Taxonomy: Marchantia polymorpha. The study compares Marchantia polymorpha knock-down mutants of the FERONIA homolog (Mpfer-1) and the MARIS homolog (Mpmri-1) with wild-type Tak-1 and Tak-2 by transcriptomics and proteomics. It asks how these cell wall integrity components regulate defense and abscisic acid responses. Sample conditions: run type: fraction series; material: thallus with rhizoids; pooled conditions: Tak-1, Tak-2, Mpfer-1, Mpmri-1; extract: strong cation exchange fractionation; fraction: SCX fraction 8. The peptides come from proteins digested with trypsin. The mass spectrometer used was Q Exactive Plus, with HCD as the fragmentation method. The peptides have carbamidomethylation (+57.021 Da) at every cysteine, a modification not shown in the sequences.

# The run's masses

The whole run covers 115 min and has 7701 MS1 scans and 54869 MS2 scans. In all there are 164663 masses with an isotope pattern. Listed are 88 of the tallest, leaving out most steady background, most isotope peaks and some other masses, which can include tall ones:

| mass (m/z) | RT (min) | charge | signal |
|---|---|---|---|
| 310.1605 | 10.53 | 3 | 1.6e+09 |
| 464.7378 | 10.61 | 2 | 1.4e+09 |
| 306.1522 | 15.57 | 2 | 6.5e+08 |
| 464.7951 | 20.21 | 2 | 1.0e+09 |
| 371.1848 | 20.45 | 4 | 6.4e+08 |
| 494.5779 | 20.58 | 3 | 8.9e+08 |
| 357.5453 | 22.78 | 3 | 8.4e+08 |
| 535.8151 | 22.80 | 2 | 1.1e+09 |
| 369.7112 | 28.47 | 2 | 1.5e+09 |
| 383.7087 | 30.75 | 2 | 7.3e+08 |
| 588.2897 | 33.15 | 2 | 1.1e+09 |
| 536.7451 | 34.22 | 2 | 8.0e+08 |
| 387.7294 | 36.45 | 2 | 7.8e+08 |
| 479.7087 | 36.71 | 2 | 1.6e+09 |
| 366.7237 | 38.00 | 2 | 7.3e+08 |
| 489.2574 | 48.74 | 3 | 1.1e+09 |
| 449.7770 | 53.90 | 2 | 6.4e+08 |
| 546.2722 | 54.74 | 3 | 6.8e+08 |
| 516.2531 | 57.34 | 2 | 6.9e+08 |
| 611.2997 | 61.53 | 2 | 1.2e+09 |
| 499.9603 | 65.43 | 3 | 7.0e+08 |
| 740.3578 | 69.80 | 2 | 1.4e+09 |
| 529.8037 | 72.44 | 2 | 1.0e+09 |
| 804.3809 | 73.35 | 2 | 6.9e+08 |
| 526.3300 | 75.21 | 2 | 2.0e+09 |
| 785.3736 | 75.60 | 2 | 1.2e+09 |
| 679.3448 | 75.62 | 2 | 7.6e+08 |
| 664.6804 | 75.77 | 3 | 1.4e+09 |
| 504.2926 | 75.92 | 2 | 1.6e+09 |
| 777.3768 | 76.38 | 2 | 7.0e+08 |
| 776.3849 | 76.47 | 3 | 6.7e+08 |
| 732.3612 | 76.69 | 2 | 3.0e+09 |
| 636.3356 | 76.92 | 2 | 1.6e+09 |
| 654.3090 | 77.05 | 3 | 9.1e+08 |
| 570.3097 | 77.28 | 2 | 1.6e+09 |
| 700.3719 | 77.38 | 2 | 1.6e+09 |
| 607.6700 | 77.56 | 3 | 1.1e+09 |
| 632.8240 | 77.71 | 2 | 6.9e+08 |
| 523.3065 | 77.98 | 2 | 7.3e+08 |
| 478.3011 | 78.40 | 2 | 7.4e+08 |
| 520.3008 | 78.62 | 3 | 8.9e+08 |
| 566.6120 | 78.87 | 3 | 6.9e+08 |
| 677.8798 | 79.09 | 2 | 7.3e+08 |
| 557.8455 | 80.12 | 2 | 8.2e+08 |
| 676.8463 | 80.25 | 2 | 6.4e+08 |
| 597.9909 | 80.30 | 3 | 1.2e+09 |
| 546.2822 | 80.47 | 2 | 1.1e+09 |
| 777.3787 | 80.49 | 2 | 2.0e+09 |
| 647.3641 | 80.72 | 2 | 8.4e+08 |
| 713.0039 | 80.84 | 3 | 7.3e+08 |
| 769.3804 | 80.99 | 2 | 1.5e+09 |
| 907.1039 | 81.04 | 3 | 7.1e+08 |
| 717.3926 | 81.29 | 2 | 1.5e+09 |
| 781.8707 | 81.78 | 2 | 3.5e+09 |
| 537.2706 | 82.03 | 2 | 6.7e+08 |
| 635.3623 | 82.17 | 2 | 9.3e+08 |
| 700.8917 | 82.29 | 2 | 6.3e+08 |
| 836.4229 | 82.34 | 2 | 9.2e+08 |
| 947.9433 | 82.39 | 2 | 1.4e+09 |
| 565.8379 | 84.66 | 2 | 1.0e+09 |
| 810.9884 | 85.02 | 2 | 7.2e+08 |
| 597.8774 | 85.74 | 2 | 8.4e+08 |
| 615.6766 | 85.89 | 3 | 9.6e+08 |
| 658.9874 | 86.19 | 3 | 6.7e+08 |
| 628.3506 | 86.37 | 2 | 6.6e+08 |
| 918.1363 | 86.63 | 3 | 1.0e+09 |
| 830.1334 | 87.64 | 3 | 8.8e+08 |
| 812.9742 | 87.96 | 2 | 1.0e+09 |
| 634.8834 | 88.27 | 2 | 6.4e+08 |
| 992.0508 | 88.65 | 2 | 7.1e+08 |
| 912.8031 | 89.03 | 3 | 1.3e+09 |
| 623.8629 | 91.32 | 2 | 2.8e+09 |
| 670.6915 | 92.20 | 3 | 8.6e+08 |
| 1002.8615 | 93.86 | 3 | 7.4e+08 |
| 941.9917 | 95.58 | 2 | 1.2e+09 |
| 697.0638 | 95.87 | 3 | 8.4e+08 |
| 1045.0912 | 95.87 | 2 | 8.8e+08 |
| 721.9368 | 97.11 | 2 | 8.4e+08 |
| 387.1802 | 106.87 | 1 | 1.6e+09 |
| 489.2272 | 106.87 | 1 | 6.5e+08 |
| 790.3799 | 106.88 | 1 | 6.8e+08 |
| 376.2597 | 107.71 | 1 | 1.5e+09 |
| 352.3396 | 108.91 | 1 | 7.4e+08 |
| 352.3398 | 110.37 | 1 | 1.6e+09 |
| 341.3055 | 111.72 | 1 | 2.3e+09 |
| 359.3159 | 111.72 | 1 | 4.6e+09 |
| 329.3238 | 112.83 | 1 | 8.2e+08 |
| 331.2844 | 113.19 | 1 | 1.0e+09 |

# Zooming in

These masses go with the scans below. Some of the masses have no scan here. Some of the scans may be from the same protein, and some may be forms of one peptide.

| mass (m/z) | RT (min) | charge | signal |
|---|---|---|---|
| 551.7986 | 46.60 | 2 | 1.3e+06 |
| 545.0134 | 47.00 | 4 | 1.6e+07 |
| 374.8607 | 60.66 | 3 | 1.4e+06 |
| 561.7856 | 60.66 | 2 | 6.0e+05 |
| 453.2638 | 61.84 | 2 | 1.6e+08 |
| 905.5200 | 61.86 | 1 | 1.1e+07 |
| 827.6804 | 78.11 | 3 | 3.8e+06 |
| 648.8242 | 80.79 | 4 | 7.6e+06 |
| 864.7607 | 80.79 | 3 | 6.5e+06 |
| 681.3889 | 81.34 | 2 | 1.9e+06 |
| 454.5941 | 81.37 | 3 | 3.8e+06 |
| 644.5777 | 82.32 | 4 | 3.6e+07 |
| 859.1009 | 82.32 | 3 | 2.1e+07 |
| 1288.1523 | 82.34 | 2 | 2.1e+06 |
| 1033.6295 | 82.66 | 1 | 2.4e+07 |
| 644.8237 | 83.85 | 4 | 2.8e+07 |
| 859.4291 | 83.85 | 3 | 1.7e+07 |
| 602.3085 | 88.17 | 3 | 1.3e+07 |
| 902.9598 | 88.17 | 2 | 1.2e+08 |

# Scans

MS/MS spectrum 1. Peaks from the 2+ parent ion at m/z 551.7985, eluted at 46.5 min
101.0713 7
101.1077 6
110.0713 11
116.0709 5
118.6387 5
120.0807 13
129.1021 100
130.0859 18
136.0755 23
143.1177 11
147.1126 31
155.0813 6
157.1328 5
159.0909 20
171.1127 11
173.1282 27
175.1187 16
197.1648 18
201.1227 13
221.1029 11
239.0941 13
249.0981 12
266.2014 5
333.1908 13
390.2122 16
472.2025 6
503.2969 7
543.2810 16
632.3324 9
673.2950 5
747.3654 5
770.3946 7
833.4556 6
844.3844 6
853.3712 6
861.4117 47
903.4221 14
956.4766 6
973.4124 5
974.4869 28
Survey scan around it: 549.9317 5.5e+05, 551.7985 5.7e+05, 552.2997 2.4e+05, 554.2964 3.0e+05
Assignments: 147.1126 y1 +K | 333.1908 y2 +W | 390.2122 y3 +G | 503.2969 y4 +L | 632.3324 y5 +E | 747.3654 y6 +D | 861.4117 y7 +N | 974.4869 y8 +I | 770.3946 b7 | 956.4766 b8 +W | 129.1021 y1-H2O | 130.0859 y1-NH3 | 844.3844 y7-NH3 | 101.1077 a1 | 543.2810 precursor-NH3^2 | 472.2025 int INDE | 159.0909 W immonium
Top hit: KINDELGWK
Match confidence: confident

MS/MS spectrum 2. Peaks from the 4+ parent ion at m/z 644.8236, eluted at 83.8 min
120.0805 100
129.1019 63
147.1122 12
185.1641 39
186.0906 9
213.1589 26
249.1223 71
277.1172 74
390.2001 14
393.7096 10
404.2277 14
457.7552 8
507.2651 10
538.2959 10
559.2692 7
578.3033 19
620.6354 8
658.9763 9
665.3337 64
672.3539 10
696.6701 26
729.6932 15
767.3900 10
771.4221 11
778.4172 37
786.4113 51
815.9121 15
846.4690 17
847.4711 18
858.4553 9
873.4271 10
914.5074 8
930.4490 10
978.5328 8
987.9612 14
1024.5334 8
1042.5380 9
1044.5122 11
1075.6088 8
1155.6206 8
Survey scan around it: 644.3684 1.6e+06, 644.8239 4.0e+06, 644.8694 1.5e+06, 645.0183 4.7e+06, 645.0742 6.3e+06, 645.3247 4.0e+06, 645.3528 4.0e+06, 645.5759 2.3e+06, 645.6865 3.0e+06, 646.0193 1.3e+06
Assignments: 147.1122 y1 +K | 404.2277 y3 +WA | 786.4113 y7 | 393.7096 y7^2 | 914.5074 y8 +K | 457.7552 y8^2 | 815.9121 y15^2 | 873.4271 y16^2 +N(+0.98) | 930.4490 y17^2 +N | 620.6354 y17^3 | 987.9612 y18^2 +D | 658.9763 y18^3 | 1044.5122 y19^2 +L | 696.6701 y19^3 | 729.6932 y20^3 +V | 767.3900 y21^3 +I | 277.1172 b2 +FE | 390.2001 b3 +I | 129.1019 y1-H2O | 249.1223 a2 | 185.1641 int IV-CO | 213.1589 int IV | 120.0805 F immonium
Top hit: FEIVLDNN(+0.98)GKDMDAVKPVADWAK
Match confidence: fairly confident

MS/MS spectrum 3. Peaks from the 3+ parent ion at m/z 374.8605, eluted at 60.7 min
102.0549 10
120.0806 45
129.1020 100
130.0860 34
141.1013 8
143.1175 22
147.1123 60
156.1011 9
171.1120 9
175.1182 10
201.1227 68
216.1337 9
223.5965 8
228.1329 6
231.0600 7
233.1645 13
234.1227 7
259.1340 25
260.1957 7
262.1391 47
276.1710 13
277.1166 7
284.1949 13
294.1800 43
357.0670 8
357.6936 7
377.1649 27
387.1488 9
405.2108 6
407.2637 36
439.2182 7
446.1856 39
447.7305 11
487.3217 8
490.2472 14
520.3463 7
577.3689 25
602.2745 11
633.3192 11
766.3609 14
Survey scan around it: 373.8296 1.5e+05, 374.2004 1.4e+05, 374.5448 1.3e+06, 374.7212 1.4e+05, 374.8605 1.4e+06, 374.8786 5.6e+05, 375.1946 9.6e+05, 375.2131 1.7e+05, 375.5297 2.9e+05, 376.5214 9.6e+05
Assignments: 147.1123 y1 +K | 262.1391 y2 +D | 377.1649 y3 +D | 490.2472 y4 +L | 766.3609 y6 +FE | 447.7305 y7^2 +K | 633.3192 b5 | 129.1020 y1-H2O | 130.0860 y1-NH3 | 439.2182 y7-NH3^2 | 201.1227 a2 | 231.0600 int DD | 276.1710 int KF | 277.1166 int FE | 405.2108 int KFE | 102.0549 E immonium | 120.0806 F immonium
Top hit: DIKFELDDK
Match confidence: confident
Likely also present: SKDDVGLLFK (3+), giving 216.1337 b2 | 294.1800 y2 | 407.2637 y3 | 446.1856 b4 | 520.3463 y4 | 577.3689 y5 | 602.2745 b6

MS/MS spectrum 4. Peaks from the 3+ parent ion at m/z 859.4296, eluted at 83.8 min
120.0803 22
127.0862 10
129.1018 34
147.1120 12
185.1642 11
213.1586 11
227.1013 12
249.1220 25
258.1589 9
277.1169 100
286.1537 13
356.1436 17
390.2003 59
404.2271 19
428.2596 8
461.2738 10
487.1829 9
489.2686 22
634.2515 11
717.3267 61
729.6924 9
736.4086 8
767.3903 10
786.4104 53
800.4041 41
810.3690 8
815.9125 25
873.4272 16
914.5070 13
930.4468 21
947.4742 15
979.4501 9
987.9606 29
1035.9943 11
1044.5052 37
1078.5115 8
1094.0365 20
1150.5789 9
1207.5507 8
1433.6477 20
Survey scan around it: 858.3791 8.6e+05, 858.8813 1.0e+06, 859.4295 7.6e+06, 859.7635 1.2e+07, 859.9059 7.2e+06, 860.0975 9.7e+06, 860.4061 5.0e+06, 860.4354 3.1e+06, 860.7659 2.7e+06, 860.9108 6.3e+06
The same neutral mass as scan 2, in a different charge state and at about the same time. The peaks in common include that scan's y8, y15^2, y16^2, y17^2, y18^2, y19^2, y20^3 and y21^3.
Assignments: 147.1120 y1 +K | 404.2271 y3 +WA | 786.4104 y7 | 914.5070 y8 +K | 815.9125 y15^2 | 873.4272 y16^2 +N(+0.98) | 930.4468 y17^2 +N | 987.9606 y18^2 +D | 1044.5052 y19^2 +L | 1094.0365 y20^2 +V | 729.6924 y20^3 | 1150.5789 y21^2 +I | 767.3903 y21^3 | 277.1169 b2 +FE | 390.2003 b3 +I | 489.2686 b4 +V | 129.1018 y1-H2O | 979.4501 y18-NH3^2 | 1035.9943 y19-NH3^2 | 1078.5115 b20-NH3^2 | 249.1220 a2 | 461.2738 a4 | 185.1642 int IV-CO | 213.1586 int IV | 120.0803 F immonium
Top hit: FEIVLDNN(+0.98)GKDMDAVKPVADWAK
Match confidence: fairly confident

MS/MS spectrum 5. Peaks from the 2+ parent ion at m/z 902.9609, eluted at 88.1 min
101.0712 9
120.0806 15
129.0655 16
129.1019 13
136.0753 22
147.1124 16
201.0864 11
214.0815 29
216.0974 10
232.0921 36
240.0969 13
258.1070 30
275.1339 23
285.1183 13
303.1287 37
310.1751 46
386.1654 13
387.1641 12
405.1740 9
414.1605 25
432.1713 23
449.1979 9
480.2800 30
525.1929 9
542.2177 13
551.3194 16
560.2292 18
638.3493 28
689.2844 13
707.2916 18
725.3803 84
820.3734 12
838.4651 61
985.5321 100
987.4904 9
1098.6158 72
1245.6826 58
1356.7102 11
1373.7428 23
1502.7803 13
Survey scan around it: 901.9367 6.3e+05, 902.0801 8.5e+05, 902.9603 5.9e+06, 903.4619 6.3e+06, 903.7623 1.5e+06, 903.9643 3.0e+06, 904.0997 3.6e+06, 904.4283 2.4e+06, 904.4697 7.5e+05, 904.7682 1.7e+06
Assignments: 147.1124 y1 +K | 310.1751 y2 +Y | 480.2800 y4 +GI | 551.3194 y5 +A | 638.3493 y6 +S | 725.3803 y7 +S | 838.4651 y8 +I | 985.5321 y9 +F | 1098.6158 y10 +L | 1245.6826 y11 +F | 1373.7428 y12 +Q | 1502.7803 y13 +E | 232.0921 b3 +SSG | 303.1287 b4 +A | 432.1713 b5 +E | 560.2292 b6 +Q | 707.2916 b7 +F | 820.3734 b8 +L | 129.1019 y1-H2O | 1356.7102 y12-NH3 | 214.0815 b3-H2O | 285.1183 b4-H2O | 414.1605 b5-H2O | 542.2177 b6-H2O | 689.2844 b7-H2O | 275.1339 a4 | 129.0655 int GA | 201.0864 int AE | 216.0974 int SGA | 240.0969 int EQ-H2O | 258.1070 int EQ | 386.1654 int GAEQ | 387.1641 int EQF-H2O | 405.1740 int EQF | 101.0712 Q immonium | 120.0806 F immonium | 136.0753 Y immonium
Top hit: SSGAEQFLFISSAGIYK
Match confidence: confident

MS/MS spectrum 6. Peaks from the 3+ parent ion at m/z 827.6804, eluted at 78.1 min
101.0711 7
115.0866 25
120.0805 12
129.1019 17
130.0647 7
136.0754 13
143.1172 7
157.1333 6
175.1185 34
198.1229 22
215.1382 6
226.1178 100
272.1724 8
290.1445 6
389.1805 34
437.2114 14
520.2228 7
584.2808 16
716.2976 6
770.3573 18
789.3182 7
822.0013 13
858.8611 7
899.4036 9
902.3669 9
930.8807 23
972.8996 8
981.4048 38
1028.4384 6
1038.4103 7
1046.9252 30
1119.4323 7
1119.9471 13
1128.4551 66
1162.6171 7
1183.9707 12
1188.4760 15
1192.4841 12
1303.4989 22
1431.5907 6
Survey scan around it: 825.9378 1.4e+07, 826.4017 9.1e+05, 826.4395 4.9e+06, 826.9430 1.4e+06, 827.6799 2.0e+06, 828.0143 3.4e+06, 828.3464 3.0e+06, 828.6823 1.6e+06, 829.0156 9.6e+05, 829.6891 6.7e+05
Assignments: 175.1185 y1 +R | 290.1445 y2 +D | 437.2114 y3 +F | 584.2808 y4 +F | 770.3573 y5 +W | 899.4036 y6 +E | 1028.4384 y7 +E | 1188.4760 y8 +C | 1303.4989 y9 +D | 1431.5907 y10 +K | 716.2976 y10^2 | 858.8611 y13^2 +GNN | 902.3669 y14^2 +S | 930.8807 y15^2 +G | 981.4048 y16^2 +T | 1046.9252 y17^2 +M | 1128.4551 y18^2 +Y | 1192.4841 y19^2 +Q | 226.1178 b2 +PQ | 389.1805 b3 +Y | 520.2228 b4 +M | 972.8996 y16-NH3^2 | 1038.4103 y17-NH3^2 | 1119.9471 y18-NH3^2 | 1183.9707 y19-NH3^2 | 198.1229 a2 | 822.0013 precursor-NH3^3 | 101.0711 Q immonium | 120.0805 F immonium | 136.0754 Y immonium
Top hit: PQYMTGSGNNKDCEEWFFDR
Match confidence: confident

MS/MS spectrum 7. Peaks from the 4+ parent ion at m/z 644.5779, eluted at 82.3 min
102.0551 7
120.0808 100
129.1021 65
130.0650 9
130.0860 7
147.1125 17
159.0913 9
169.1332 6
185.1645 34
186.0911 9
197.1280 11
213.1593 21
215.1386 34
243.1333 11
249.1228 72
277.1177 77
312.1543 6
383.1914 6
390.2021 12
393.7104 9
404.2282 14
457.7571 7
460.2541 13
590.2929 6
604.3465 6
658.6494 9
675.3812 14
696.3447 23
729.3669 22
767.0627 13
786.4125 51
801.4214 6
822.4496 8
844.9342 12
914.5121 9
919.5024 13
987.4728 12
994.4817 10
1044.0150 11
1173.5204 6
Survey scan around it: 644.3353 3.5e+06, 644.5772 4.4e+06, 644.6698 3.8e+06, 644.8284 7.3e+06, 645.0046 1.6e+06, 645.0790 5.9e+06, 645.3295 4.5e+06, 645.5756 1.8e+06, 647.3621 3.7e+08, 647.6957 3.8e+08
Against scan 2, this peptide measures about 0.98 Da lighter. Shared peaks include scan 2's b2, b3, y1, y3, y7, y7^2, y8 and y8^2. Shifted by that mass, divided by the ion's charge: that scan's y18^2 to 987.4728, y18^3 to 658.6494, y19^2 to 1044.0150, y19^3 to 696.3447, y20^3 to 729.3669.
Assignments: 147.1125 y1 +K | 404.2282 y3 +WA | 590.2929 y5 +AD | 786.4125 y7 +PV | 393.7104 y7^2 | 914.5121 y8 +K | 457.7571 y8^2 | 987.4728 y18^2 | 658.6494 y18^3 | 1044.0150 y19^2 +L | 696.3447 y19^3 | 729.3669 y20^3 +V | 767.0627 y21^3 +I | 277.1177 b2 +FE | 390.2021 b3 +I | 129.1021 y1-H2O | 130.0860 y1-NH3 | 249.1228 a2 | 169.1332 int PV-CO | 185.1645 int IV-CO | 197.1280 int PV | 213.1593 int IV | 215.1386 int EI-CO | 243.1333 int EI | 383.1914 int PVAD | 102.0551 E immonium | 120.0808 F immonium | 159.0913 W immonium
Top hit: FEIVLDNNGKDMDAVKPVADWAK
Match confidence: fairly confident

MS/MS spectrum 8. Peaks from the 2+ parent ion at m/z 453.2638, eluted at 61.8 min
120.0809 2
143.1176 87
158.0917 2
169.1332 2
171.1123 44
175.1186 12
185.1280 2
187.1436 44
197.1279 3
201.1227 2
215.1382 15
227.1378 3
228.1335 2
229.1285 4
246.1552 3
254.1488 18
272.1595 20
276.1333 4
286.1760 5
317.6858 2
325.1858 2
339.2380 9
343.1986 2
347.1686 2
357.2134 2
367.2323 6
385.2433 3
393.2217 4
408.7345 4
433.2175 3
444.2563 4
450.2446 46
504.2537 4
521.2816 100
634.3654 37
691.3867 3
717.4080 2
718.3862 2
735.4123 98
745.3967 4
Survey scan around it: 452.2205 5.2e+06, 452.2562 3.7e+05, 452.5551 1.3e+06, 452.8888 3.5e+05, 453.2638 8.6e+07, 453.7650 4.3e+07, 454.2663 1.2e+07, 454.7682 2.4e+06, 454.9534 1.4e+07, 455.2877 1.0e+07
Assignments: 175.1186 y1 +R | 246.1552 y2 +A | 393.2217 y3 +F | 450.2446 y4 +G | 521.2816 y5 +A | 634.3654 y6 +L | 317.6858 y6^2 | 735.4123 y7 +T | 171.1123 b2 +AV | 272.1595 b3 +T | 385.2433 b4 +L | 158.0917 y1-NH3 | 229.1285 y2-NH3 | 433.2175 y4-NH3 | 504.2537 y5-NH3 | 717.4080 y7-H2O | 718.3862 y7-NH3 | 408.7345 y8-H2O^2 | 254.1488 b3-H2O | 367.2323 b4-H2O | 143.1176 a2 | 444.2563 precursor-H2O^2 | 185.1280 int LA | 187.1436 int TL-CO | 197.1279 int TL-H2O | 201.1227 int VT | 215.1382 int TL | 276.1333 int AGF | 286.1760 int TLA | 343.1986 int TLAG | 347.1686 int AGFA | 120.0809 F immonium
Top hit: AVTLAGFAR
Match confidence: confident

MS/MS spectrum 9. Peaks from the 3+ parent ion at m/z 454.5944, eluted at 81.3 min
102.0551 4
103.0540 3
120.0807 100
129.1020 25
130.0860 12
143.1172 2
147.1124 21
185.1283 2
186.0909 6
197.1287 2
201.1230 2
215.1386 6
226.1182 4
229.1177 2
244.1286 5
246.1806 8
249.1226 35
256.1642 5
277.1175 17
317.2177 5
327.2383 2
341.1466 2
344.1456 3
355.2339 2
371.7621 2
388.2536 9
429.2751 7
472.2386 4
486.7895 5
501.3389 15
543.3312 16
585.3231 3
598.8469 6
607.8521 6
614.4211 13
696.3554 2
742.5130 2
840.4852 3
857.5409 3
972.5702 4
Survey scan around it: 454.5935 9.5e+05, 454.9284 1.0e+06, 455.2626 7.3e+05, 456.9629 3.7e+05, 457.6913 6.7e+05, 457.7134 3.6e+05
Assignments: 147.1124 y1 +K | 246.1806 y2 +V | 317.2177 y3 +A | 388.2536 y4 +A | 501.3389 y5 +L | 614.4211 y6 +I | 742.5130 y7 +K | 371.7621 y7^2 | 857.5409 y8 +D | 429.2751 y8^2 | 972.5702 y9 +D | 486.7895 y9^2 | 543.3312 y10^2 +L | 607.8521 y11^2 +E | 277.1175 b2 +FE | 129.1020 y1-H2O | 130.0860 y1-NH3 | 598.8469 y11-H2O^2 | 249.1226 a2 | 185.1283 int LA | 201.1230 int LD-CO | 229.1177 int LD | 244.1286 int DK | 256.1642 int LAA | 344.1456 int LDD | 355.2339 int LAAV | 472.2386 int LDDK | 102.0551 E immonium | 120.0807 F immonium
Top hit: FELDDKILAAVK
Match confidence: confident

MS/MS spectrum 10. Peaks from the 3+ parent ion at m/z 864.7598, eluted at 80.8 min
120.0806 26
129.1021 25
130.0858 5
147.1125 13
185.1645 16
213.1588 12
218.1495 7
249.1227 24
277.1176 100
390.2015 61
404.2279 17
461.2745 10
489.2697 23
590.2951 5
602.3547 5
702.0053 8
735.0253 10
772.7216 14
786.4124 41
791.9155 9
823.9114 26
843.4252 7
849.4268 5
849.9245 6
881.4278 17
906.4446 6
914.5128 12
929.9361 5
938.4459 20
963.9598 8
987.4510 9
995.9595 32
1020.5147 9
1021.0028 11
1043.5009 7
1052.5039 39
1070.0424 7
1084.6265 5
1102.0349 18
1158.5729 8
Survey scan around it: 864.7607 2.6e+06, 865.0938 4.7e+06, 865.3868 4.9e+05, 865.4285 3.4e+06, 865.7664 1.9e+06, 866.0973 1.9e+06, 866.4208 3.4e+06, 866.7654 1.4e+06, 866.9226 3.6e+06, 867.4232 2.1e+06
Against scan 4, this peptide measures about 15.99 Da heavier. Recurring here: scan 4's b2, b3, b4, y1, y3, y7 and y8. Shifted by that mass, divided by the ion's charge: scan 4's y15^2 to 823.9114, y16^2 to 881.4278, y17^2 to 938.4459, y18^2 to 995.9595, y19^2 to 1052.5039.
Assignments: 147.1125 y1 +K | 218.1495 y2 +A | 404.2279 y3 +W | 590.2951 y5 +AD | 786.4124 y7 +PV | 914.5128 y8 +K | 823.9114 y15^2 | 881.4278 y16^2 +N(+0.98) | 938.4459 y17^2 +N | 995.9595 y18^2 +D | 1052.5039 y19^2 +L | 1102.0349 y20^2 +V | 735.0253 y20^3 | 1158.5729 y21^2 +I | 772.7216 y21^3 | 277.1176 b2 +FE | 390.2015 b3 +I | 489.2697 b4 +V | 602.3547 b5 +L | 129.1021 y1-H2O | 130.0858 y1-NH3 | 791.9155 y15-CH4SO^2 | 849.4268 y16-CH4SO^2 | 906.4446 y17-CH4SO^2 | 929.9361 y17-NH3^2 | 963.9598 y18-CH4SO^2 | 987.4510 y18-NH3^2 | 1043.5009 y19-H2O^2 | 1070.0424 y20-CH4SO^2 | 249.1227 a2 | 461.2745 a4 | 843.4252 precursor-CH4SO^3 | 185.1645 int IV-CO | 213.1588 int IV | 120.0806 F immonium | 849.9245 y16-CH4SO^2 iso1
Top hit: FEIVLDNN(+0.98)GKDM(+15.99)DAVKPVADWAK
Match confidence: fairly confident

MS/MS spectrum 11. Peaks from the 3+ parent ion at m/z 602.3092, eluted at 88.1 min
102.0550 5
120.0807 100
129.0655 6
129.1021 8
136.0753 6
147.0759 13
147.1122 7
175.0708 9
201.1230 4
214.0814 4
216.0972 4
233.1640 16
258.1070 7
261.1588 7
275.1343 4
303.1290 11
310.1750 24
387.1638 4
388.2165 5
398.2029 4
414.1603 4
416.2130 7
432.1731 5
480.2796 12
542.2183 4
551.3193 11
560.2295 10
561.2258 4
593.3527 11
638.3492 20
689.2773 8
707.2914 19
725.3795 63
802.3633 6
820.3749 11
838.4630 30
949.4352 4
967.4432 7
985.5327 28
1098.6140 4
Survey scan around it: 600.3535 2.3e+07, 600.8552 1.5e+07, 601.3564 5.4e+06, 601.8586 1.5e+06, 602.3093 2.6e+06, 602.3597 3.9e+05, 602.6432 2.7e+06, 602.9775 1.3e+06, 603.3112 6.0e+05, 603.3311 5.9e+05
The same neutral mass as scan 5, in a different charge state and at about the same time. Recurring here: that scan's y2, y4, y5, y6, y7, y8, y9 and y10.
Assignments: 147.1122 y1 +K | 310.1750 y2 +Y | 480.2796 y4 +GI | 551.3193 y5 +A | 638.3492 y6 +S | 725.3795 y7 +S | 838.4630 y8 +I | 985.5327 y9 +F | 1098.6140 y10 +L | 175.0708 b2 +SS | 303.1290 b4 +GA | 432.1731 b5 +E | 560.2295 b6 +Q | 707.2914 b7 +F | 820.3749 b8 +L | 967.4432 b9 +F | 129.1021 y1-H2O | 214.0814 b3-H2O | 414.1603 b5-H2O | 542.2183 b6-H2O | 802.3633 b8-H2O | 949.4352 b9-H2O | 147.0759 a2 | 275.1343 a4 | 129.0655 int GA | 201.1230 int IS | 216.0972 int SGA | 233.1640 int FL-CO | 258.1070 int EQ | 261.1588 int FL | 102.0550 E immonium | 120.0807 F immonium | 136.0753 Y immonium
Top hit: SSGAEQFLFISSAGIYK
Match confidence: confident

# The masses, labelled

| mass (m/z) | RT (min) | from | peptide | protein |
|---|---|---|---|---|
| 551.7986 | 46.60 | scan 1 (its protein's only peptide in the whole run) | KINDELGWK | NAD(P)-binding domain-containing protein (A0AAF6AQN5) (rests on one peptide) |
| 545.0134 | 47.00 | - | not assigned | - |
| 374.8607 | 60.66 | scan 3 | DIKFELDDK | NAD-dependent epimerase/dehydratase domain-containing protein (A0A176VVE5) |
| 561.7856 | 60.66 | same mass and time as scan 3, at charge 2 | DIKFELDDK | NAD-dependent epimerase/dehydratase domain-containing protein (A0A176VVE5) |
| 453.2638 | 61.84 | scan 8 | AVTLAGFAR | NAD-dependent epimerase/dehydratase domain-containing protein (A0A176VVE5) |
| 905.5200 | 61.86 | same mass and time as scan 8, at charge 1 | AVTLAGFAR | NAD-dependent epimerase/dehydratase domain-containing protein (A0A176VVE5) |
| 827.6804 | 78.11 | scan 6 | PQYMTGSGNNKDCEEWFFDR | NAD-dependent epimerase/dehydratase domain-containing protein (A0A176VVE5) |
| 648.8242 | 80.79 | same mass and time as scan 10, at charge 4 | FEIVLDNN(+0.98)GKDM(+15.99)DAVKPVADWAK | NAD-dependent epimerase/dehydratase domain-containing protein (A0A176VVE5) |
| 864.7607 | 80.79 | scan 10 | FEIVLDNN(+0.98)GKDM(+15.99)DAVKPVADWAK | NAD-dependent epimerase/dehydratase domain-containing protein (A0A176VVE5) |
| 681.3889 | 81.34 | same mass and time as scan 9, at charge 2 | FELDDKILAAVK | NAD-dependent epimerase/dehydratase domain-containing protein (A0A176VVE5) |
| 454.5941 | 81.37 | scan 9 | FELDDKILAAVK | NAD-dependent epimerase/dehydratase domain-containing protein (A0A176VVE5) |
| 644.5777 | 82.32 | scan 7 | FEIVLDNNGKDMDAVKPVADWAK | NAD-dependent epimerase/dehydratase domain-containing protein (A0A176VVE5) |
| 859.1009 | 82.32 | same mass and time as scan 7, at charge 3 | FEIVLDNNGKDMDAVKPVADWAK | NAD-dependent epimerase/dehydratase domain-containing protein (A0A176VVE5) |
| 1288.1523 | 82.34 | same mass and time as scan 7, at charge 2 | FEIVLDNNGKDMDAVKPVADWAK | NAD-dependent epimerase/dehydratase domain-containing protein (A0A176VVE5) |
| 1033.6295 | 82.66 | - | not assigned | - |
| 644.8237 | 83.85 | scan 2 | FEIVLDNN(+0.98)GKDMDAVKPVADWAK | NAD-dependent epimerase/dehydratase domain-containing protein (A0A176VVE5) |
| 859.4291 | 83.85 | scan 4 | FEIVLDNN(+0.98)GKDMDAVKPVADWAK | NAD-dependent epimerase/dehydratase domain-containing protein (A0A176VVE5) |
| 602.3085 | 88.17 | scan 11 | SSGAEQFLFISSAGIYK | NAD-dependent epimerase/dehydratase domain-containing protein (A0A176VVE5) |
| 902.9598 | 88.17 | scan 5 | SSGAEQFLFISSAGIYK | NAD-dependent epimerase/dehydratase domain-containing protein (A0A176VVE5) |

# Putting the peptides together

- Scans 2, 3, 4, 5, 6, 7, 8, 9, 10 and 11: 6 peptides of NAD-dependent epimerase/dehydratase domain-containing protein (AXG93_369s1400, A0A176VVE5). These scans cover residues 220-259, 297-316, 367-375 and 449-463 of its 468 residues.